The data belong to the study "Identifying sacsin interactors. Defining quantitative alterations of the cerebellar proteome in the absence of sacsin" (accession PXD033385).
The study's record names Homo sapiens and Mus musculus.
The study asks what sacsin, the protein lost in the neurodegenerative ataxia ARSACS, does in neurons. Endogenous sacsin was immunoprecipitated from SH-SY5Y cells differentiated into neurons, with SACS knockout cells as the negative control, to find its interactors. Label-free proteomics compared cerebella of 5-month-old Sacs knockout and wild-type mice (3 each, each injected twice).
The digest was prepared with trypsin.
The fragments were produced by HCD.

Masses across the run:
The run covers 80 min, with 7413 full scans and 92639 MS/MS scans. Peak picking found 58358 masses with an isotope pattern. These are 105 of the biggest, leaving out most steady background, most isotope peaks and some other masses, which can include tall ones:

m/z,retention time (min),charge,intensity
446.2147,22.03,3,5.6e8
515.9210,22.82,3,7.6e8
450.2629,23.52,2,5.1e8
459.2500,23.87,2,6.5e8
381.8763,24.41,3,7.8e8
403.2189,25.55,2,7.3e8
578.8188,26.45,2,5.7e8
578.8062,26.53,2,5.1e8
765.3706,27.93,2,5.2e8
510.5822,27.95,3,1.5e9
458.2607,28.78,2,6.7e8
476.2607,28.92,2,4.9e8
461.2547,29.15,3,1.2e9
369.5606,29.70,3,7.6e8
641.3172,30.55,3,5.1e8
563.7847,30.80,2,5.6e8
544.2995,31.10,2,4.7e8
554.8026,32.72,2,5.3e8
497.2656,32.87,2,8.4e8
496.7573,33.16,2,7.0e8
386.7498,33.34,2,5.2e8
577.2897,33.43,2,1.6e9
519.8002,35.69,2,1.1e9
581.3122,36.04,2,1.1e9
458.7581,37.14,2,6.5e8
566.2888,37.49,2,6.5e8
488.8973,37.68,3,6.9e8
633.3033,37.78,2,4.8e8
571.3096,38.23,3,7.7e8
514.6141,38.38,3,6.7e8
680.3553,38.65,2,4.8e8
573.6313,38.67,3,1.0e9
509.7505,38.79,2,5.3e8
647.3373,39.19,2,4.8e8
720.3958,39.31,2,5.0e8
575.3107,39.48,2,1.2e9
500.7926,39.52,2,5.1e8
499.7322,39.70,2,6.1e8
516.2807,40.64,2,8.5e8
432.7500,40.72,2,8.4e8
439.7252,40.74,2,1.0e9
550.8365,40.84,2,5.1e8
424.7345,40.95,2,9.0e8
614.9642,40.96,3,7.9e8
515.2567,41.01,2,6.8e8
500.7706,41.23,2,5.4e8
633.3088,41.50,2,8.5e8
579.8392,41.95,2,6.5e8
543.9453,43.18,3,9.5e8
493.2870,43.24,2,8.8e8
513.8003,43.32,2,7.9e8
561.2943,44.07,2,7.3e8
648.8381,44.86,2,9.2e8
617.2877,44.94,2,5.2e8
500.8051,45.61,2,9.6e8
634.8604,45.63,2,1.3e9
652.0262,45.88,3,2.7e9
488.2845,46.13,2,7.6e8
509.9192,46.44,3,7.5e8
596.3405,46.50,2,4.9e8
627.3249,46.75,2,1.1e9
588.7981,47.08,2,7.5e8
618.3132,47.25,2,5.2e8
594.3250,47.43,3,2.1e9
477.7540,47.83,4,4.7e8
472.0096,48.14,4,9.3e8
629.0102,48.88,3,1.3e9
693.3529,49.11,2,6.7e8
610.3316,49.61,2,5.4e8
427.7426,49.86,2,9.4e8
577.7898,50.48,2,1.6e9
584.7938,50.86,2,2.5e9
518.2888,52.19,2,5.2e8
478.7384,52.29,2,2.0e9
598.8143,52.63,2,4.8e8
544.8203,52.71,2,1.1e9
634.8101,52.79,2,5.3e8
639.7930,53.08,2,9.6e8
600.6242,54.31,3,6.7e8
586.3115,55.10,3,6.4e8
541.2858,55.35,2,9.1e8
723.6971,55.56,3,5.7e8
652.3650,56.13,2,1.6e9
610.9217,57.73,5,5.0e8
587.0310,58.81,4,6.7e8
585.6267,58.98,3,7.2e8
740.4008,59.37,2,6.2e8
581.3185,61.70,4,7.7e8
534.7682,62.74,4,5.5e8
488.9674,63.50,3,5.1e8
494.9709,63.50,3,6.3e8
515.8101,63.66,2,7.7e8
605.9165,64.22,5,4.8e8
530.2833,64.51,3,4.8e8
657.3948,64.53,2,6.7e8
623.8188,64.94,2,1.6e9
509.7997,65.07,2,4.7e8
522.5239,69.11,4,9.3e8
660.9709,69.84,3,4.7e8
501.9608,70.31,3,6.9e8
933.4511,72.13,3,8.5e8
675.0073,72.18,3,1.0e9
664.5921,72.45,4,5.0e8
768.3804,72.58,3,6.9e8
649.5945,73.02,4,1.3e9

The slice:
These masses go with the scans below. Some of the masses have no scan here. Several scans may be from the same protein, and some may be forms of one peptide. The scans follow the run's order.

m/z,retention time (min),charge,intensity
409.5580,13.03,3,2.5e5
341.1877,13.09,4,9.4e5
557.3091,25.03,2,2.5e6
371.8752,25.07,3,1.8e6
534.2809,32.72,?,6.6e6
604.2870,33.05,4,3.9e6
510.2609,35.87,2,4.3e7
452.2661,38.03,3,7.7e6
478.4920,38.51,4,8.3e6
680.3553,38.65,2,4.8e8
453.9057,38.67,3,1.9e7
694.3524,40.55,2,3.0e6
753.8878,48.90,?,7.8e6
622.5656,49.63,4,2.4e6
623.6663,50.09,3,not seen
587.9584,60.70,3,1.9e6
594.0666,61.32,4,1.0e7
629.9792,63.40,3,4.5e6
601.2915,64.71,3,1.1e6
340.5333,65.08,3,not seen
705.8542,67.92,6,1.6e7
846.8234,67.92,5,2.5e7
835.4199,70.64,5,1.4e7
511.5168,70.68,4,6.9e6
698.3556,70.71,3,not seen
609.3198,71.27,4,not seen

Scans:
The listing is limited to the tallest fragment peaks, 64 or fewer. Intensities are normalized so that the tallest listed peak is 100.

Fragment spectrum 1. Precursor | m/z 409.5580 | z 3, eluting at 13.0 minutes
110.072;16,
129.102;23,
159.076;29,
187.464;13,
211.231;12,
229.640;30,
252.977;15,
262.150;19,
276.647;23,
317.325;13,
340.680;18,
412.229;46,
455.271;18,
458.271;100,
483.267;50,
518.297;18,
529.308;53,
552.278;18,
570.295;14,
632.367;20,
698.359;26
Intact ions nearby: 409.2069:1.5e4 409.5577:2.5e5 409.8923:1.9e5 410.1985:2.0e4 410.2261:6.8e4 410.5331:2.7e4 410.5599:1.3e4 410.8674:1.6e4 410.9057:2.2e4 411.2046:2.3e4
Peak identities: 159.08 (int(AS)); 229.64 (y4++); 262.15 (y2); 276.65 (b6-H2O++); 340.68 (b7-H2O++); 412.23 (b4); 455.27 (a5); 458.27 (y4); 483.27 (b5); 529.31 (y5); 570.30 (b6); 698.36 (b7)
Sequence: RSPAASQAPVSR (99%)
Protein: Phosphodiesterase (Pde4b, B1AWC9)

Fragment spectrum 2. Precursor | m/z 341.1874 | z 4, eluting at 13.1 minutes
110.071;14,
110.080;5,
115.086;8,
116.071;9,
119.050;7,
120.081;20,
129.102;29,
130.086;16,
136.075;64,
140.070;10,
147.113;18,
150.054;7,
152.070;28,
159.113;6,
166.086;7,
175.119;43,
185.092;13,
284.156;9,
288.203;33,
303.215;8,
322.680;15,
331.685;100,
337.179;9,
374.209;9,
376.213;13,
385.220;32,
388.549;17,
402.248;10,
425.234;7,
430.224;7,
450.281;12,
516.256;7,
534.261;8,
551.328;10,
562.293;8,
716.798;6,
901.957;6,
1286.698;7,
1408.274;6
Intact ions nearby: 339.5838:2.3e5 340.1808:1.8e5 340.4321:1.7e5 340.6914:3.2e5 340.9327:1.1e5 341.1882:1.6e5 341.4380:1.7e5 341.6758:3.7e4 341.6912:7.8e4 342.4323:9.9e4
Peak identities: 136.08 (Imm-Y); 175.12 (y1); 288.20 (y2); 385.22 (y3-NH3); 402.25 (y3); 430.22 (b7++)
Sequence: YNRKPAETNLR (80%)
Protein: Glutamine synthetase (Glul, P15105), if the peptide is right

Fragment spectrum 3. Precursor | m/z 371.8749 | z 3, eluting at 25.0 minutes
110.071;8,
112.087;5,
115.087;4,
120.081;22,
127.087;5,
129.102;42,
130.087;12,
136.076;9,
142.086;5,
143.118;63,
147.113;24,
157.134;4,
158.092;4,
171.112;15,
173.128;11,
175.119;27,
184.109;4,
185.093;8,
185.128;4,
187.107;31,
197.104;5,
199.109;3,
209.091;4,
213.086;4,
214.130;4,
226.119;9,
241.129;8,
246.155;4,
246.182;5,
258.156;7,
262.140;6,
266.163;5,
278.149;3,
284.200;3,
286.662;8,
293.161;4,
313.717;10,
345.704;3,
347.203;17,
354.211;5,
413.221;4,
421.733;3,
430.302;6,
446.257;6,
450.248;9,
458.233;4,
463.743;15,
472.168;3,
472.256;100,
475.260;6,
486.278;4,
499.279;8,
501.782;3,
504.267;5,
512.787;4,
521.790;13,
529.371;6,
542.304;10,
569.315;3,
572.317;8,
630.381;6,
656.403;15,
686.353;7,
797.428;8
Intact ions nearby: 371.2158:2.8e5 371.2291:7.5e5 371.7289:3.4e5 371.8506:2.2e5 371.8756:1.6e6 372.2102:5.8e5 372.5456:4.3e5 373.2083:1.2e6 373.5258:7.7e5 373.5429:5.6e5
Peak identities: 112.09 (Imm-R-NH3); 143.12 (a2); 158.09 (y1-NH3); 171.11 (b2); 175.12 (y1); 226.12 (int(PQ)); 246.16 (y2); 258.16 (int(TR)); 278.15 (y5-NH3++); 286.66 (y5++); 347.20 (y3); 413.22 (y7-NH3++); 421.73 (y7++); 458.23 (y4-NH3); 463.74 (y8-NH3++); 472.26 (y8++); 475.26 (y4); 512.79 (y9-H2O++); 521.79 (y9++); 542.30 (b5); 572.32 (y5); 686.35 (y6)
Sequence: AVTRNPQTAR (99%)
Protein: Pyruvate kinase PKM (Pkm, P52480)

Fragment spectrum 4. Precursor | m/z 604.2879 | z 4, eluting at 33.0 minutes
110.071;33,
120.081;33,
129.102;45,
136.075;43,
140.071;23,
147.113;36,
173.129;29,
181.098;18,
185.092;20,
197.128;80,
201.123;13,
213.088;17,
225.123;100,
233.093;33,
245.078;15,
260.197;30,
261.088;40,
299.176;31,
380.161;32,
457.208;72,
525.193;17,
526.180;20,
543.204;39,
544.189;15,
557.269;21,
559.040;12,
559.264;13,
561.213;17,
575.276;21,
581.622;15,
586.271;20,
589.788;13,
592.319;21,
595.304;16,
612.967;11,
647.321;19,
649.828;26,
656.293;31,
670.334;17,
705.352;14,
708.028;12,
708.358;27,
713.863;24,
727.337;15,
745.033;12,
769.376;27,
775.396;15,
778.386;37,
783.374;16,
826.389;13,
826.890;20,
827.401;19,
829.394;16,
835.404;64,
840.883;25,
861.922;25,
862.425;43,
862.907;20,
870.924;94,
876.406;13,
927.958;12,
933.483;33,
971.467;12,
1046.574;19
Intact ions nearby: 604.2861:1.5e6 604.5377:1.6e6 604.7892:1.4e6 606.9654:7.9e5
Peak identities: 110.07 (Imm-H); 129.10 (y1-H2O); 147.11 (y1); 173.13 (int(SL-CO)); 201.12 (int(SL)); 213.09 (b2-NH3); 245.08 (int(ED)); 260.20 (y2); 543.20 (b5-H2O); 544.19 (b5-NH3); 557.27 (y14+++); 561.21 (b5); 592.32 (y10++); 647.32 (y5); 649.83 (y11++); 656.29 (b6-H2O); 705.35 (y12-NH3++); 713.86 (y12++); 727.34 (b7-H2O); 769.38 (y13-H2O++); 778.39 (y13++); 826.39 (y14-H2O++); 826.89 (y14-NH3++); 835.40 (y14++); 861.92 (y15-H2O++); 862.43 (y15-H2O++ iso1); 870.92 (y15++); 933.48 (y8); 1046.57 (y9)
Sequence: QTEDSLANEQDHLASKEEELK (99%)
Protein: Kinectin (Ktn1, Q61595)

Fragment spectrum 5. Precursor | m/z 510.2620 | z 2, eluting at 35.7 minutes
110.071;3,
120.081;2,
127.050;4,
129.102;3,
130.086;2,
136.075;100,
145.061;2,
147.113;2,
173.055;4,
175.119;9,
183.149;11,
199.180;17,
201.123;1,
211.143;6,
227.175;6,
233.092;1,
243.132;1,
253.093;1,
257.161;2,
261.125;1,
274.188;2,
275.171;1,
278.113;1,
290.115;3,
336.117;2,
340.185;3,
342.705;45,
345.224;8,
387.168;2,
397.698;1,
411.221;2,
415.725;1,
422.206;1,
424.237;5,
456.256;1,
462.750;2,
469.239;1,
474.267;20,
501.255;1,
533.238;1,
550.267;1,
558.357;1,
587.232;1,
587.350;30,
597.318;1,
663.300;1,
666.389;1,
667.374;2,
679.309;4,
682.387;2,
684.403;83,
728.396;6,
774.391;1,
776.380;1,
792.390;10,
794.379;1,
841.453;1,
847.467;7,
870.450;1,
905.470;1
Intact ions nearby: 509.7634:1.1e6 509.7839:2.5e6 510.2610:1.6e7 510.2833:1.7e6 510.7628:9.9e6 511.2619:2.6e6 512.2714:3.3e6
Peak identities: 136.08 (Imm-Y); 145.06 (a2); 173.06 (b2); 175.12 (y1); 183.15 (int(PL-CO)); 211.14 (int(PL)); 243.13 (int(LE)); 257.16 (y2-NH3); 261.13 (int(YP)); 274.19 (y2); 336.12 (b3); 340.19 (int(PLE)); 342.71 (y6++); 345.22 (y3); 411.22 (int(PLEA)); 415.73 (y7-NH3++); 424.24 (y7++); 456.26 (y4-H2O); 474.27 (y4); 501.26 (p-H2O++); 587.35 (y5); 666.39 (y6-H2O); 667.37 (y6-NH3); 684.40 (y6); 847.47 (y7)
Sequence: GDYPLEAVR (99%)
Protein: Pyruvate kinase PKM (Pkm, P52480)

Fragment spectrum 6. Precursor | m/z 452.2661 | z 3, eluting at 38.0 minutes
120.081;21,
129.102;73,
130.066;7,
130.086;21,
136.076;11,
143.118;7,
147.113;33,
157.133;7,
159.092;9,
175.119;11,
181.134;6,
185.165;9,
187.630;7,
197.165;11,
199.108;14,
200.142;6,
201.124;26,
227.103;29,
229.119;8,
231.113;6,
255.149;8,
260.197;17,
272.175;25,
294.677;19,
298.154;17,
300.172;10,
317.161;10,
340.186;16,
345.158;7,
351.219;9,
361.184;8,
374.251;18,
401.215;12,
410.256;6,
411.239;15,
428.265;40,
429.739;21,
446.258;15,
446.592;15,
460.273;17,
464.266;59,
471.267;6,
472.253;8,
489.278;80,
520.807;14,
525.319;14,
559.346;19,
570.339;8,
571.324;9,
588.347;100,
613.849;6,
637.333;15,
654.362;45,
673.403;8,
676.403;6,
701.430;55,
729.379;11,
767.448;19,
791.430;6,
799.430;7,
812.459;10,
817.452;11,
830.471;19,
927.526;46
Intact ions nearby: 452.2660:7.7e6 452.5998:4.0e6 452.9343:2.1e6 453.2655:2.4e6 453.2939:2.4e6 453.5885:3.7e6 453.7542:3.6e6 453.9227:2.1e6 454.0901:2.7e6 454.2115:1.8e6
Peak identities: 129.10 (y1-H2O); 130.09 (y1-NH3); 147.11 (y1); 159.09 (Imm-W); 187.63 (y3++); 199.11 (int(PE-CO)); 201.12 (y2-NH3); 227.10 (int(PE)); 272.18 (int(WL-CO)); 294.68 (y5++); 298.15 (b2-NH3); 300.17 (int(WL)); 340.19 (int(LPE)); 351.22 (y6++); 374.25 (y3); 410.26 (b3-H2O); 411.24 (b3-NH3); 428.27 (b3); 446.26 (p-H2O+++); 446.59 (p-NH3+++); 464.27 (y8++); 471.27 (y4-H2O); 472.25 (y4-NH3); 489.28 (y4); 520.81 (y9++); 525.32 (b4); 570.34 (y5-H2O); 571.32 (y5-NH3); 588.35 (y5); 613.85 (y10++); 637.33 (b5-NH3); 654.36 (b5); 701.43 (y6); 767.45 (b6); 812.46 (y7-H2O); 830.47 (y7); 927.53 (y8)
Sequence: KWLPELVDRAK (99%)
Protein: Methylmalonate-semialdehyde/malonate-semialdehyde dehydrogenase [acylating], mitochondrial (Aldh6a1, Q9EQ20)

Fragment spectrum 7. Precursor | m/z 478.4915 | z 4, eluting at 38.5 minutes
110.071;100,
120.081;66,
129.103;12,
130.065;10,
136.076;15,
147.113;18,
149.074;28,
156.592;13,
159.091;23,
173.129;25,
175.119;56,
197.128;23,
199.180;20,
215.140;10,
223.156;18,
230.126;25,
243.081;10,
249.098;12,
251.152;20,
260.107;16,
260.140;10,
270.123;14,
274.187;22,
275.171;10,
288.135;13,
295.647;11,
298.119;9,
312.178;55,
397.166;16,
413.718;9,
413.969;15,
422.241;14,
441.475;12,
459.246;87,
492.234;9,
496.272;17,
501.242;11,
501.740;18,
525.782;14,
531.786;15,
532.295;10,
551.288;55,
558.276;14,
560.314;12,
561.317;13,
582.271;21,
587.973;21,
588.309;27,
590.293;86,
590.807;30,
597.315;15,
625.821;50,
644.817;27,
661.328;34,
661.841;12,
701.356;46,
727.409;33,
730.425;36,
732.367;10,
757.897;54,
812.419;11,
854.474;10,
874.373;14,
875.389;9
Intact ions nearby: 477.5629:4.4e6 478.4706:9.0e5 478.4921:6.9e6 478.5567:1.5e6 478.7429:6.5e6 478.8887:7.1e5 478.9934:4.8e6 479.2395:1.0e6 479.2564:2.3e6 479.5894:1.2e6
Peak identities: 110.07 (Imm-H); 120.08 (Imm-F); 156.59 (y2++); 175.12 (y1); 223.16 (int(HL-CO)); 230.13 (y3++); 243.08 (b2-NH3); 251.15 (int(HL)); 260.11 (b2); 295.65 (y4++); 312.18 (y2); 397.17 (b3); 413.72 (y14++++); 413.97 (y14++++ iso1); 459.25 (y3); 492.23 (b4-H2O); 525.78 (b9++); 551.29 (y14+++); 590.29 (y4); 625.82 (b11++); 644.82 (y11++); 661.33 (y5); 701.36 (y12++); 732.37 (y6); 757.90 (y13++)
Sequence: MQHLIAREAEAAMFHR (99%)
Protein: a variant or close relative of Pyruvate kinase PKM (Pkm, P52480)

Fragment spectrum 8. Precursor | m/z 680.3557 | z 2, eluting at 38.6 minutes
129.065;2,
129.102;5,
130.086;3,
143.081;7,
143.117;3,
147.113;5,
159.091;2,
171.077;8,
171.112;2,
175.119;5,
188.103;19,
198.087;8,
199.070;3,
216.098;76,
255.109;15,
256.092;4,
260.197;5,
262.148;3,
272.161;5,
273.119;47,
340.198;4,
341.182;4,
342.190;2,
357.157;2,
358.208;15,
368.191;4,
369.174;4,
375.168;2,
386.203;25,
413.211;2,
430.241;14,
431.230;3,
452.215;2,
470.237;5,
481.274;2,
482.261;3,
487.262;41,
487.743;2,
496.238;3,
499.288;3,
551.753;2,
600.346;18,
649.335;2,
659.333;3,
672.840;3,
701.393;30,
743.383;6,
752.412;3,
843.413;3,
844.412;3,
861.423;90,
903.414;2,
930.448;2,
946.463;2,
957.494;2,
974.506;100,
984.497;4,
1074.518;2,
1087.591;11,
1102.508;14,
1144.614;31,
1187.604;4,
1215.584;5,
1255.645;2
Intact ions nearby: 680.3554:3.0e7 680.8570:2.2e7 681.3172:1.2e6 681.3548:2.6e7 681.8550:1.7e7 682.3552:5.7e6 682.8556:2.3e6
Peak identities: 143.12 (int(GI-CO)); 171.11 (int(GI)); 175.12 (y1); 188.10 (a2); 198.09 (b2-H2O); 199.07 (b2-NH3); 216.10 (b2); 255.11 (b3-H2O); 256.09 (b3-NH3); 262.15 (y2); 272.16 (int(TGI)); 273.12 (b3); 357.16 (int(IC(+57.02)T-H2O)); 358.21 (a4); 368.19 (b4-H2O); 369.17 (b4-NH3); 375.17 (int(IC(+57.02)T)); 386.20 (b4); 413.21 (y4-NH3); 430.24 (y4); 470.24 (y5-NH3); 481.27 (b5-H2O); 482.26 (b5-NH3); 487.26 (y5); 499.29 (b5); 600.35 (y6); 701.39 (y7); 843.41 (y8-H2O); 861.42 (y8); 974.51 (y9); 1087.59 (y10); 1144.61 (y11)
Sequence: NTGIIC(+57.02)TIGPASR (99%)
Protein: Pyruvate kinase PKM (Pkm, P52480)

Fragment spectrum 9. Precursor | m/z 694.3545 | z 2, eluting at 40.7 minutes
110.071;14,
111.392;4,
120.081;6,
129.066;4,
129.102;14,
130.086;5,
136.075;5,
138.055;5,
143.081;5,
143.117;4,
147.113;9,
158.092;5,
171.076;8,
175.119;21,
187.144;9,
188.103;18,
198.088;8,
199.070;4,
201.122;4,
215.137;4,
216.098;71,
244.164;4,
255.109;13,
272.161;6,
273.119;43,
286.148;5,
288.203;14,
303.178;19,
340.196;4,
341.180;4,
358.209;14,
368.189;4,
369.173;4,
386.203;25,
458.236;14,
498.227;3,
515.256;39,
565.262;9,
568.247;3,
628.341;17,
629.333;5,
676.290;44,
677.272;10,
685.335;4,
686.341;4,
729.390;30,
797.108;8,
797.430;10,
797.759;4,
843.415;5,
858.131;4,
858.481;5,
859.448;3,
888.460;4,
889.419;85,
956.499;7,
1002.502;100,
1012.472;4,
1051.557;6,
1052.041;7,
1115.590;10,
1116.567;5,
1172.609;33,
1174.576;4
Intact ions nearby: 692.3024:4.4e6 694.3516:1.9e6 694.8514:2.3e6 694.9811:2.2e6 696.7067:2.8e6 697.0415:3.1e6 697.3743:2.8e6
Against scan 8, this peptide measures about 28.00 Da heavier. Shared peaks include that scan's b2, b3, b4 and y1. Shifted by that mass: that scan's y4 to 458.24, y5 to 515.26, y6 to 628.34, y7 to 729.39, y8 to 889.42.
Peak identities: 158.09 (y1-NH3); 175.12 (y1); 187.14 (int(TI-CO)); 188.10 (a2); 198.09 (b2-H2O); 199.07 (b2-NH3); 215.14 (int(TI)); 216.10 (b2); 255.11 (b3-H2O); 272.16 (int(TGI)); 273.12 (b3); 358.21 (a4); 368.19 (b4-H2O); 369.17 (b4-NH3); 386.20 (b4); 458.24 (y4); 498.23 (y5-NH3); 515.26 (y5); 628.34 (y6); 729.39 (y7); 889.42 (y8); 1002.50 (y9); 1115.59 (y10); 1172.61 (y11)
Sequence: NTGIIC(+57.02)TIGPAS(+27.99)R (85%)
Protein: Pyruvate kinase PKM (Pkm, P52480)

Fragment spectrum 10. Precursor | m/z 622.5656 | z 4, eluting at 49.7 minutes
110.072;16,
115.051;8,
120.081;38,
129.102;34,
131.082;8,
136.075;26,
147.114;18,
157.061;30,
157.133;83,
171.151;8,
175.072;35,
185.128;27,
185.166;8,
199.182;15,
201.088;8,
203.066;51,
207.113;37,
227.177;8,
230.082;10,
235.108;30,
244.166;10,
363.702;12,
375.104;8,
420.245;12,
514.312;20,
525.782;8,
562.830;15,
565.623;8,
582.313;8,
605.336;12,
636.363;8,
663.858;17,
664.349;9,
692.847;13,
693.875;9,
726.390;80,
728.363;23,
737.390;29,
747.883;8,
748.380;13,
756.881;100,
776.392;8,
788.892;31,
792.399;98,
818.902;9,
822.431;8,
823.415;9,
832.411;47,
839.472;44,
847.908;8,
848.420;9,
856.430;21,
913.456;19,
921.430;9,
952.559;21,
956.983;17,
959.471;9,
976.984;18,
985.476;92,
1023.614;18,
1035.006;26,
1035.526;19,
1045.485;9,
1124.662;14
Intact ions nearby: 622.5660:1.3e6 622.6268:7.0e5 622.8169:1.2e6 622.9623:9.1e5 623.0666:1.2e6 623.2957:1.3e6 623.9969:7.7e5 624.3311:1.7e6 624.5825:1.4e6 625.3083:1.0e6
Peak identities: 120.08 (Imm-F); 129.10 (y1-H2O); 136.08 (Imm-Y); 147.11 (y1); 157.13 (a2); 185.13 (b2); 207.11 (int(SF-CO)); 235.11 (int(SF)); 244.17 (a3); 525.78 (y9++); 582.31 (y10++); 663.86 (y11++); 728.36 (y12++); 747.88 (y13-H2O++); 748.38 (y13-NH3++); 756.88 (y13++); 776.39 (b8); 792.40 (y14++); 847.91 (y15-NH3++); 856.43 (y15++); 913.46 (y16++); 956.98 (y17++); 985.48 (y18++); 1035.01 (y19++)
Sequence: AISFVGSNQAGEYIFERGSRNGK (99%)
Protein: Methylmalonate-semialdehyde/malonate-semialdehyde dehydrogenase [acylating], mitochondrial (Aldh6a1, Q9EQ20)

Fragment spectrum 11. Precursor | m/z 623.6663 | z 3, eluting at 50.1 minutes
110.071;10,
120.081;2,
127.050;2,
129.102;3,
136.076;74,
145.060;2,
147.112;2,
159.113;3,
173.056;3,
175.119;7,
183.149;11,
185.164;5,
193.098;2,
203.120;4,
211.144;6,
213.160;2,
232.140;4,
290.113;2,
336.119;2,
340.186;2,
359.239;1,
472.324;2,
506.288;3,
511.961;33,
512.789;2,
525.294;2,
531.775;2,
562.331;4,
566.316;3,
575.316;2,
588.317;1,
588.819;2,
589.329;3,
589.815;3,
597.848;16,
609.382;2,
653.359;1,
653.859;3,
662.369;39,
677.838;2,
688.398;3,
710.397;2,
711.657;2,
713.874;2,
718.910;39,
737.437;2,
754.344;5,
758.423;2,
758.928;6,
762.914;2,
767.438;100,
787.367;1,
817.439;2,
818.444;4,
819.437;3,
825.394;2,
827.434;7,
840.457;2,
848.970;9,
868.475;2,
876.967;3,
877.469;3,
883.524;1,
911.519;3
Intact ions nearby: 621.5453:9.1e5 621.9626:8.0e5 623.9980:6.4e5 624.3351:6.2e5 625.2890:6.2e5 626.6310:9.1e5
Compared with scan 5, this peptide measures about 849.47 Da heavier. The peaks in common include that scan's b2, b3 and y1. Shifted by that mass, divided by the ion's charge: scan 5's y6++ to 767.44 (y13++ here), y7++ to 848.97 (y14++ here).
Peak identities: 110.07 (Imm-H); 136.08 (Imm-Y); 145.06 (a2); 173.06 (b2); 175.12 (y1); 183.15 (int(PL-CO)); 211.14 (int(PL)); 336.12 (b3); 340.19 (int(PLE)); 359.24 (y3); 472.32 (y4); 511.96 (y13+++); 562.33 (y9++); 566.32 (y14+++); 589.33 (y10-NH3++); 597.85 (y10++); 609.38 (y5); 653.36 (y11-H2O++); 653.86 (y11-NH3++); 662.37 (y11++); 710.40 (y12-NH3++); 718.91 (y12++); 737.44 (y6); 758.93 (y13-NH3++); 767.44 (y13++); 840.46 (y14-NH3++); 848.97 (y14++); 868.48 (y7)
Sequence: GDYPLEAVRMQHLIAR (99%)
Protein: Pyruvate kinase PKM (Pkm, P52480)

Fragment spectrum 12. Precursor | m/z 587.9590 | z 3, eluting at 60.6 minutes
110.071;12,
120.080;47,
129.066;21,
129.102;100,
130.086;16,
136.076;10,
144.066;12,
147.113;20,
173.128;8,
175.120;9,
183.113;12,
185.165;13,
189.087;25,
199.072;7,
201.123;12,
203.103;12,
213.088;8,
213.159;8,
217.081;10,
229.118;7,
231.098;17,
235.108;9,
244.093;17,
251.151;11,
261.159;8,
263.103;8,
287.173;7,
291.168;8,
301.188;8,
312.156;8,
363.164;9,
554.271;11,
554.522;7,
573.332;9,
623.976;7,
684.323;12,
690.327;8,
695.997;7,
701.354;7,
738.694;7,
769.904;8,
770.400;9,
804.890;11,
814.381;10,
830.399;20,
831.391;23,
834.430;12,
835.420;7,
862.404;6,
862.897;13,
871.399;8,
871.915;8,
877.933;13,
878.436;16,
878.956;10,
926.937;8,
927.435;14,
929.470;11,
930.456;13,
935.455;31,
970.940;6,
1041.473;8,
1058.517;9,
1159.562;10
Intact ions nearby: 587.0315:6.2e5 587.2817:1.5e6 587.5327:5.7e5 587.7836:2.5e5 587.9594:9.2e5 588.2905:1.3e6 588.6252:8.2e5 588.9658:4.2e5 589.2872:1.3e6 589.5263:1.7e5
Peak identities: 120.08 (Imm-F); 129.07 (b2); 129.10 (y1-H2O); 130.09 (y1-NH3); 147.11 (y1); 244.09 (b3); 291.17 (y3); 684.32 (y8-NH3); 701.35 (y8); 830.40 (y9); 929.47 (y10); 1041.47 (y11-NH3); 1058.52 (y11); 1159.56 (y12)
Sequence: GADFLVTEVENGGS(-18.01)LGSK (75%)
Protein: Pyruvate kinase PKM (Pkm, P52480), if the peptide is right

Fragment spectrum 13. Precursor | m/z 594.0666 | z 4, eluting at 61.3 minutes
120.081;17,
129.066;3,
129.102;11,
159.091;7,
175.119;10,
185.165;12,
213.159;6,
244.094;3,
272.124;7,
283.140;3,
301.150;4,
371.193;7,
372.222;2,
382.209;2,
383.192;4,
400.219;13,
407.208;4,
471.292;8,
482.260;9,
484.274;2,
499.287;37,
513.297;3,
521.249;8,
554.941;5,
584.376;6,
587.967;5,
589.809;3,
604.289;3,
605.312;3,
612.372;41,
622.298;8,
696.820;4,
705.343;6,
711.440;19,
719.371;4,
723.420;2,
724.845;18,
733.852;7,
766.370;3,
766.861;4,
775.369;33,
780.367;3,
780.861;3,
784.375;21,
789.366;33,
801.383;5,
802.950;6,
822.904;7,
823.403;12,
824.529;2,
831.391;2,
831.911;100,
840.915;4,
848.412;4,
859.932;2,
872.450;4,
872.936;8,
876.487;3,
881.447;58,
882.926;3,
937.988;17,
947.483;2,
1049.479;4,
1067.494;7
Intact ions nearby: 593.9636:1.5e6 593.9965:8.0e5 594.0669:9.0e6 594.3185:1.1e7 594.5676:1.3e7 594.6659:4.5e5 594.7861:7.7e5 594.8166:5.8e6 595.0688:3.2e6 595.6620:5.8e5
Peak identities: 120.08 (Imm-F); 159.09 (Imm-W); 175.12 (y1); 185.17 (int(VI-CO)); 213.16 (int(VI)); 272.12 (int(GDV)); 283.14 (b3-H2O); 301.15 (b3); 371.19 (int(GDVV)); 372.22 (a4); 382.21 (b4-H2O); 383.19 (b4-NH3); 400.22 (b4); 407.21 (y3); 471.29 (a5); 482.26 (b5-NH3); 499.29 (b5); 521.25 (y4); 554.94 (y15+++); 584.38 (a6); 587.97 (y16+++); 589.81 (p-NH3++++); 604.29 (y5-H2O); 612.37 (b6); 622.30 (y5); 696.82 (y12-NH3++); 705.34 (y12++); 711.44 (b7); 724.85 (y13-H2O++); 733.85 (y13++); 766.37 (y14-H2O++); 766.86 (y14-NH3++); 775.37 (y14++); 802.95 (b16++); 822.90 (y15-H2O++); 823.40 (y15-NH3++); 824.53 (b8); 831.91 (y15++); 872.45 (y16-H2O++); 872.94 (y16-NH3++); 876.49 (b17++); 881.45 (y16++); 937.99 (y17++); 1049.48 (y10-H2O); 1067.49 (y10)
Sequence: KGDVVIVLT(-18.01)GWRPGSGFTNTMR (85%)
Protein: Pyruvate kinase PKM (Pkm, P52480)

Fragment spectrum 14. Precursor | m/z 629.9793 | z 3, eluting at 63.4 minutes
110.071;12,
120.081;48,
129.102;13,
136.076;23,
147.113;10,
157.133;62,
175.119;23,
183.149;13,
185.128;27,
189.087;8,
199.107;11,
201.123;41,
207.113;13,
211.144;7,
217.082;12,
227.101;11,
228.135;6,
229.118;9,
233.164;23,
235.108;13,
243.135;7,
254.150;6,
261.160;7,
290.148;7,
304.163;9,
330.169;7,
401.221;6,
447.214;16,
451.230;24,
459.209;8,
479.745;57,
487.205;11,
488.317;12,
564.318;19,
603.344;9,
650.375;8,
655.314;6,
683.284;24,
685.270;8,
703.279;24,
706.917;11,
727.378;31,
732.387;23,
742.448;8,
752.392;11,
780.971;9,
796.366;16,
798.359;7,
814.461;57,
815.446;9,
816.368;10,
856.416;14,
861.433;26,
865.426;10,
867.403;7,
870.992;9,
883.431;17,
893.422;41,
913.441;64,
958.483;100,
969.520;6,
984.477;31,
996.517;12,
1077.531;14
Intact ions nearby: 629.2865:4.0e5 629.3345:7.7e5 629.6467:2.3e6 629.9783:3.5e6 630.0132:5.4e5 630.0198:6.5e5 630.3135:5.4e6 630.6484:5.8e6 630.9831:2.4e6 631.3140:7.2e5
Peak identities: 120.08 (Imm-F); 136.08 (Imm-Y); 157.13 (a2); 175.12 (y1); 185.13 (b2); 254.15 (b3-H2O); 304.16 (y2); 401.22 (b4-H2O); 451.23 (y3); 564.32 (y4); 727.38 (y5); 856.42 (y6); 913.44 (y7); 984.48 (y8)
Sequence: AISFVGSNQAGEYIFER (99%)
Protein: Methylmalonate-semialdehyde/malonate-semialdehyde dehydrogenase [acylating], mitochondrial (Aldh6a1, Q9EQ20)

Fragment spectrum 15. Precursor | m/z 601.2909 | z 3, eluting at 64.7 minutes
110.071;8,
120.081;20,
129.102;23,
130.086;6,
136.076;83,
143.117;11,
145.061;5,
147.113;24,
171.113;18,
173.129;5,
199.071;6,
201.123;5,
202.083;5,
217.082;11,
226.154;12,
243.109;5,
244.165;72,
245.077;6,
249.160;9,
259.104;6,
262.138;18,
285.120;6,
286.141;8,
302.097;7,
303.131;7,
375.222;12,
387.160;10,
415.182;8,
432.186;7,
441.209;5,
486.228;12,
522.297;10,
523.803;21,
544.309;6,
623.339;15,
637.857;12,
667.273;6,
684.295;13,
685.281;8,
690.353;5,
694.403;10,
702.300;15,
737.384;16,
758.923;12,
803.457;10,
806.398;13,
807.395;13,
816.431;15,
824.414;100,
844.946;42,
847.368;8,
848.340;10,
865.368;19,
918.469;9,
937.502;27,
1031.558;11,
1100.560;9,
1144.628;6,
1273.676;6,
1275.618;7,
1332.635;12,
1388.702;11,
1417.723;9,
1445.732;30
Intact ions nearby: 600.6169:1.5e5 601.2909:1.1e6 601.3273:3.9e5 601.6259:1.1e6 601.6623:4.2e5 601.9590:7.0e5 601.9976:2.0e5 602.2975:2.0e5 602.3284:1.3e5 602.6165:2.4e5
Peak identities: 120.08 (Imm-F); 129.10 (y1-H2O); 130.09 (y1-NH3); 136.08 (Imm-Y); 145.06 (b2); 147.11 (y1); 173.13 (int(IS-CO)); 199.07 (int(SE-H2O)); 201.12 (int(IS)); 202.08 (int(SN)); 217.08 (int(SE)); 243.11 (int(NQ)); 259.10 (b3); 262.14 (y2); 285.12 (int(SNT-H2O)); 303.13 (int(SNT)); 375.22 (y3); 387.16 (b4); 486.23 (b5); 522.30 (y4); 623.34 (y5); 684.30 (b7-H2O); 685.28 (b7-NH3); 702.30 (b7); 737.38 (y6); 806.40 (y7-H2O); 807.40 (y7-NH3); 824.41 (y7); 847.37 (b8-H2O); 848.34 (b8-NH3); 865.37 (b8); 937.50 (y8); 1100.56 (y9)
Sequence: SGNQVSEYISNTFLDK (99%)
Protein: Phosphodiesterase (Pde4b, B1AWC9) (or a close relative)

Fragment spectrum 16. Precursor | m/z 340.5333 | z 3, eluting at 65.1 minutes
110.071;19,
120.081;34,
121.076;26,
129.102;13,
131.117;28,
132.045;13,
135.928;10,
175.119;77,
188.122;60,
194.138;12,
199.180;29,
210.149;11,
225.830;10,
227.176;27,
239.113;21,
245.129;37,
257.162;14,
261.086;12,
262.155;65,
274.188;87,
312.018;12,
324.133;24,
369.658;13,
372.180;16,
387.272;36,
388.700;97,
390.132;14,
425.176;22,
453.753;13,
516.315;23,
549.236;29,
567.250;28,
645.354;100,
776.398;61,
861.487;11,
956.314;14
Peak identities: 120.08 (Imm-F); 175.12 (y1); 194.14 (y3++); 199.18 (a2); 227.18 (b2); 257.16 (y2-NH3); 274.19 (y2); 372.18 (int(EEL)); 387.27 (y3); 516.32 (y4); 645.35 (y5)
Sequence: LLFEELVR via the M+1 peak (90%)
Protein: a variant or close relative of Pyruvate kinase PKM (Pkm, P52480)

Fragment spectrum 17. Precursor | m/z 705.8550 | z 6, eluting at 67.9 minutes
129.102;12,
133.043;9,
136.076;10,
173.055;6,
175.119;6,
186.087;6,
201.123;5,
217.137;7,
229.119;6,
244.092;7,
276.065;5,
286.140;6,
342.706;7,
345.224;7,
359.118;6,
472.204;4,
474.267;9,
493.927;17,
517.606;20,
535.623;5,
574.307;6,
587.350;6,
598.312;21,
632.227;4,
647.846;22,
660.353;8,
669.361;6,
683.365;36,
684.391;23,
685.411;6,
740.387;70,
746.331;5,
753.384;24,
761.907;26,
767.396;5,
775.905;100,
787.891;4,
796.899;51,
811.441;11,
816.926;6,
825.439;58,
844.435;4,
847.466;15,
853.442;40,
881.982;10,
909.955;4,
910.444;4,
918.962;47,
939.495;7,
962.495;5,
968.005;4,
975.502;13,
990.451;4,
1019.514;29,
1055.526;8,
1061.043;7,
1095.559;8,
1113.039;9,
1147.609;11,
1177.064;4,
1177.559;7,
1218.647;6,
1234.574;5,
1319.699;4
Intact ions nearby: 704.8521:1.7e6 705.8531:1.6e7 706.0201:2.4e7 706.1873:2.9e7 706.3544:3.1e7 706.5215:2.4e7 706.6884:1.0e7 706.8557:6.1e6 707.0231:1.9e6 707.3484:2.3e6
Compared with scan 5, this peptide measures about 3210.58 Da heavier. Recurring here: scan 5's y1, y3, y4, y5, y6++ and y7.
Peak identities: 133.04 (Imm-C(cam)); 136.08 (Imm-Y); 173.06 (int(DG)); 175.12 (y1); 186.09 (int(AN)); 201.12 (int(LS)); 229.12 (int(LD)); 244.09 (int(DGA)); 276.07 (int(DC(+57.02))); 286.14 (int(DVA)); 342.71 (y6++); 345.22 (y3); 359.12 (int(DGAD)); 474.27 (y4); 493.93 (b14+++); 517.61 (b15+++); 574.31 (y10++); 587.35 (y5); 598.31 (b11++); 647.85 (b12++); 660.35 (y12++); 683.37 (b13++); 740.39 (b14++); 753.38 (y14++); 767.40 (b15-NH3++); 775.91 (b15++); 787.89 (y15-H2O++); 796.90 (y15++); 816.93 (b16-NH3++); 825.44 (b16++); 844.44 (y16-H2O++); 847.47 (y7); 853.44 (y16++); 881.98 (b17++); 909.96 (y17-H2O++); 910.44 (y17-NH3++); 918.96 (y17++); 939.50 (b18++); 962.50 (y8); 968.01 (b19++); 975.50 (y18++); 1019.51 (y9); 1055.53 (y19++); 1061.04 (b21++); 1113.04 (y20++); 1147.61 (y10); 1177.06 (y22++); 1177.56 (y22++ iso1); 1218.65 (y11); 1234.57 (y23++); 1319.70 (y12)
Sequence: KPRPTRAEGSDVANAVLDGADC(+57.02)IMLSGETAKGDYPLEAVR (99%)
Protein: Pyruvate kinase PKM (Pkm, P52480)

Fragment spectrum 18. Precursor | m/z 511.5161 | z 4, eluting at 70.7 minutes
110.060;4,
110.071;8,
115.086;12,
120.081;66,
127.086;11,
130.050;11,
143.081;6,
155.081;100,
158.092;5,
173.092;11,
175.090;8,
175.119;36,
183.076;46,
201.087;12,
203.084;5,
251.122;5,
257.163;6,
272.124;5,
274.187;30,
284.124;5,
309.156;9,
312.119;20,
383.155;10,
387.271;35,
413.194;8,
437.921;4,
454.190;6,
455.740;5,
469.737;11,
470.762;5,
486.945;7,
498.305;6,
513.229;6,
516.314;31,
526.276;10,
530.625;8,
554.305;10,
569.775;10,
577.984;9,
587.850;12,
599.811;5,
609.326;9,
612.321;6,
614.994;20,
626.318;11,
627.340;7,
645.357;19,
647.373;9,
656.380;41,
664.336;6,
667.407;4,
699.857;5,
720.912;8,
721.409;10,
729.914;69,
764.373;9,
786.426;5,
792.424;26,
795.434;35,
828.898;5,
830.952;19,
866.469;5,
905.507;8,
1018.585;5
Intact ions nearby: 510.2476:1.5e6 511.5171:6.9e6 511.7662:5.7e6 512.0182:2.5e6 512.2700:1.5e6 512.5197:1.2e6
Peak identities: 110.07 (Imm-H); 115.09 (int(AA-CO)); 120.08 (Imm-F); 143.08 (int(AA)); 158.09 (y1-NH3); 173.09 (a2); 175.09 (int(AM-CO)); 175.12 (y1); 183.08 (b2-H2O); 201.09 (b2); 203.08 (int(AM)); 257.16 (y2-NH3); 274.19 (y2); 284.12 (a3); 312.12 (b3); 383.16 (b4); 387.27 (y3); 437.92 (y10+++); 454.19 (b5); 486.95 (y11+++); 498.31 (y4-H2O); 513.23 (b9++); 516.31 (y4); 530.63 (y12+++); 554.31 (y13+++); 569.78 (b10++); 577.98 (y14+++); 587.85 (y9++); 614.99 (y15+++); 626.32 (b11++); 627.34 (y5-H2O); 645.36 (y5); 647.37 (y10-H2O++); 656.38 (y10++); 699.86 (b12++); 720.91 (y11-H2O++); 721.41 (y11-H2O++ iso1); 729.91 (y11++); 764.37 (b13++); 786.43 (y12-H2O++); 792.42 (y6); 795.43 (y12++); 828.90 (b14++); 830.95 (y13++); 866.47 (y14++); 905.51 (y7); 1018.59 (y8)
Sequence: EAE(-18.01)AAMFHRLLFEELVR (80%); alternatively E(-18.01)AEAAMFHRLLFEELVR (5%)
Localization is not certain.
Protein: a variant or close relative of Pyruvate kinase PKM (Pkm, P52480)

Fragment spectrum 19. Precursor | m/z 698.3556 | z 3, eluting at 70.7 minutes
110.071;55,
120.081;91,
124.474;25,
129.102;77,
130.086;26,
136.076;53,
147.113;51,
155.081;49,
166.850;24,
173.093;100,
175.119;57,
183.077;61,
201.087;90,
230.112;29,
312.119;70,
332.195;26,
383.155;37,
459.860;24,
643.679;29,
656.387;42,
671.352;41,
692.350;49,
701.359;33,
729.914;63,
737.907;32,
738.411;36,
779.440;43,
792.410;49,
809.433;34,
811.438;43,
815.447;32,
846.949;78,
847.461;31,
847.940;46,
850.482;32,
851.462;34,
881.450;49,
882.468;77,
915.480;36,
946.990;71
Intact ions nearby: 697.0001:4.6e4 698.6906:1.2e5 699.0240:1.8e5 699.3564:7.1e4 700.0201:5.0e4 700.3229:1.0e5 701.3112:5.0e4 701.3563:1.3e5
Peak identities: 110.07 (Imm-H); 120.08 (Imm-F); 173.09 (a2); 175.12 (y1); 183.08 (b2-H2O); 201.09 (b2); 312.12 (b3-H2O); 383.16 (b4-H2O); 656.39 (y10++); 692.35 (p-H2O+++); 729.91 (y11++); 811.44 (y12++); 846.95 (y13++); 882.47 (y14++); 946.99 (y15++)
Sequence: EAEAAM(+31.99)FHRLLFEELVR (90%)
Protein: a variant or close relative of Pyruvate kinase PKM (Pkm, P52480)

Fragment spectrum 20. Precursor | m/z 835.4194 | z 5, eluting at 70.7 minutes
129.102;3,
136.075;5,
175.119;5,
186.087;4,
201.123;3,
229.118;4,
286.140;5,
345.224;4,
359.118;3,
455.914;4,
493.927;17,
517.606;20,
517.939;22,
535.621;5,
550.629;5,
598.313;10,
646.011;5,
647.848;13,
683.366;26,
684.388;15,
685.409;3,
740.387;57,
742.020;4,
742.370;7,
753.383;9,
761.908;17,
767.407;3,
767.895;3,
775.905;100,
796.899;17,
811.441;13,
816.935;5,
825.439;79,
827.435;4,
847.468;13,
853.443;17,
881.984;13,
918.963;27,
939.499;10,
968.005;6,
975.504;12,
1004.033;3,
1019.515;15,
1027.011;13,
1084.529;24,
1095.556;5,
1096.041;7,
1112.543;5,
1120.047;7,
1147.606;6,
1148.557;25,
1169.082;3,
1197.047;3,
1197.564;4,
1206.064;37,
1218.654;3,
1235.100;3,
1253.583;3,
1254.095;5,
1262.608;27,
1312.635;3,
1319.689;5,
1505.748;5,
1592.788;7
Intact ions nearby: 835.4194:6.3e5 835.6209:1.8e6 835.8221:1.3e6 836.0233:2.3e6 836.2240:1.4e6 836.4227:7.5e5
Compared with scan 17, the neutral mass is about 57.03 Da lighter. The peaks in common include scan 17's y10, y11, y12, y14++, y15++, y16++, y17++ and y18++. Shifted by that mass, divided by the ion's charge: scan 17's y19++ to 1027.01, y20++ to 1084.53, y22++ to 1148.56, y23++ to 1206.06.
Peak identities: 136.08 (Imm-Y); 175.12 (y1); 186.09 (int(AN)); 201.12 (int(LS)); 229.12 (int(LD)); 286.14 (int(DVA)); 345.22 (y3); 359.12 (int(DGAD)); 455.91 (b13+++); 493.93 (b14+++); 517.61 (b15+++); 517.94 (b15+++ iso1); 550.63 (b16+++); 598.31 (b11++); 647.85 (b12++); 683.37 (b13++); 740.39 (b14++); 753.38 (y14++); 775.91 (b15++); 796.90 (y15++); 816.94 (b16-NH3++); 825.44 (b16++); 847.47 (y7); 853.44 (y16++); 881.98 (b17++); 918.96 (y17++); 939.50 (b18++); 968.01 (b19++); 975.50 (y18++); 1019.52 (y9); 1027.01 (y19++); 1084.53 (y20++); 1112.54 (b22++); 1120.05 (y21++); 1147.61 (y10); 1148.56 (y22++); 1169.08 (b23++); 1206.06 (y23++); 1218.65 (y11); 1254.10 (y24-NH3++); 1262.61 (y24++); 1319.69 (y12); 1505.75 (y14); 1592.79 (y15)
Sequence: KPRPTRAEGSDVANAVLDGADCIMLSGETAKGDYPLEAVR (99%)
Protein: Pyruvate kinase PKM (Pkm, P52480)

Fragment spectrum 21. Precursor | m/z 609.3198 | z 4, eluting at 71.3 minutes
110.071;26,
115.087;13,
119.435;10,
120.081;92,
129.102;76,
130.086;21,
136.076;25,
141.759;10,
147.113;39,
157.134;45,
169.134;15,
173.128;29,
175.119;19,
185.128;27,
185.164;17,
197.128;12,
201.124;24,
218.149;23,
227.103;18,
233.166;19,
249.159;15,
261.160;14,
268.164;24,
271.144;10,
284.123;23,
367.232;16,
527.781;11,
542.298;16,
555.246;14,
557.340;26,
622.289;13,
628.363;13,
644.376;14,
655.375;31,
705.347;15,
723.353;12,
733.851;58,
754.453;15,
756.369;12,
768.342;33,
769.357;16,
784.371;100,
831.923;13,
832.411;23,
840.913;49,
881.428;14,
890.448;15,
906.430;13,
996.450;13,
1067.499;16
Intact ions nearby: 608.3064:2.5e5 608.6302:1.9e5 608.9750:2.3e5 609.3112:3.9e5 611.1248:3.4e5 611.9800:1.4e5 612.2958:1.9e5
Peak identities: no ion series assigned
Sequence: not identified

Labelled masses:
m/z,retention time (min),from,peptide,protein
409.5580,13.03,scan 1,RSPAASQAPVSR,Pde4b
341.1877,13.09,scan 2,YNRKPAETNLR (uncertain),"Glul, if the peptide is right"
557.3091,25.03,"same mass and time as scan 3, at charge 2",AVTRNPQTAR,Pkm
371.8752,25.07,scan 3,AVTRNPQTAR,Pkm
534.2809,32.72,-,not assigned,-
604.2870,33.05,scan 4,QTEDSLANEQDHLASKEEELK,Ktn1
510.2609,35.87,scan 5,GDYPLEAVR,Pkm
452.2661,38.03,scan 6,KWLPELVDRAK,Aldh6a1
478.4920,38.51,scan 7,MQHLIAREAEAAMFHR,a variant or close relative of Pkm
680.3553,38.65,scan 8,NTGIIC(+57.02)TIGPASR,Pkm
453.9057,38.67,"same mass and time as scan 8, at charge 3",NTGIIC(+57.02)TIGPASR,Pkm
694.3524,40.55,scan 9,NTGIIC(+57.02)TIGPAS(+27.99)R,Pkm
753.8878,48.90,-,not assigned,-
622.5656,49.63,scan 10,AISFVGSNQAGEYIFERGSRNGK,Aldh6a1
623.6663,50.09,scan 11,GDYPLEAVRMQHLIAR,Pkm
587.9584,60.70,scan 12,GADFLVTEVENGGS(-18.01)LGSK (uncertain),"Pkm, if the peptide is right"
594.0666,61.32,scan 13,KGDVVIVLT(-18.01)GWRPGSGFTNTMR,Pkm
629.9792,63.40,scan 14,AISFVGSNQAGEYIFER,Aldh6a1
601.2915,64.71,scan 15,SGNQVSEYISNTFLDK,Pde4b (or a close relative)
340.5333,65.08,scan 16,LLFEELVR via the M+1 peak,a variant or close relative of Pkm
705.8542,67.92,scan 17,KPRPTRAEGSDVANAVLDGADC(+57.02)IMLSGETAKGDYPLEAVR,Pkm
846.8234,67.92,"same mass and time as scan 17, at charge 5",KPRPTRAEGSDVANAVLDGADC(+57.02)IMLSGETAKGDYPLEAVR,Pkm
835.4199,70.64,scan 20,KPRPTRAEGSDVANAVLDGADCIMLSGETAKGDYPLEAVR,Pkm
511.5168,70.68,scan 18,EAE(-18.01)AAMFHRLLFEELVR (site uncertain),a variant or close relative of Pkm
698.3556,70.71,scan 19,EAEAAM(+31.99)FHRLLFEELVR,a variant or close relative of Pkm
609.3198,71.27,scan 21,not assigned,-

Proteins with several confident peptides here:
- Scans 1 and 15: 2 peptides of Phosphodiesterase (Pde4b, B1AWC9). These scans cover residues 196-207 and 267-282 of its 736 residues. 1 of the peptides could also come from a close relative.
- Scans 3, 5, 7, 8, 9, 11, 13, 16, 17, 18, 19 and 20: 9 peptides of Pyruvate kinase PKM (Pkm, P52480) or of its close relatives. Scan 12 may belong here too.
- Scans 6, 10 and 14: 3 peptides of Methylmalonate-semialdehyde/malonate-semialdehyde dehydrogenase [acylating], mitochondrial (Aldh6a1, Q9EQ20). These scans cover residues 256-278 and 331-341 of its 535 residues.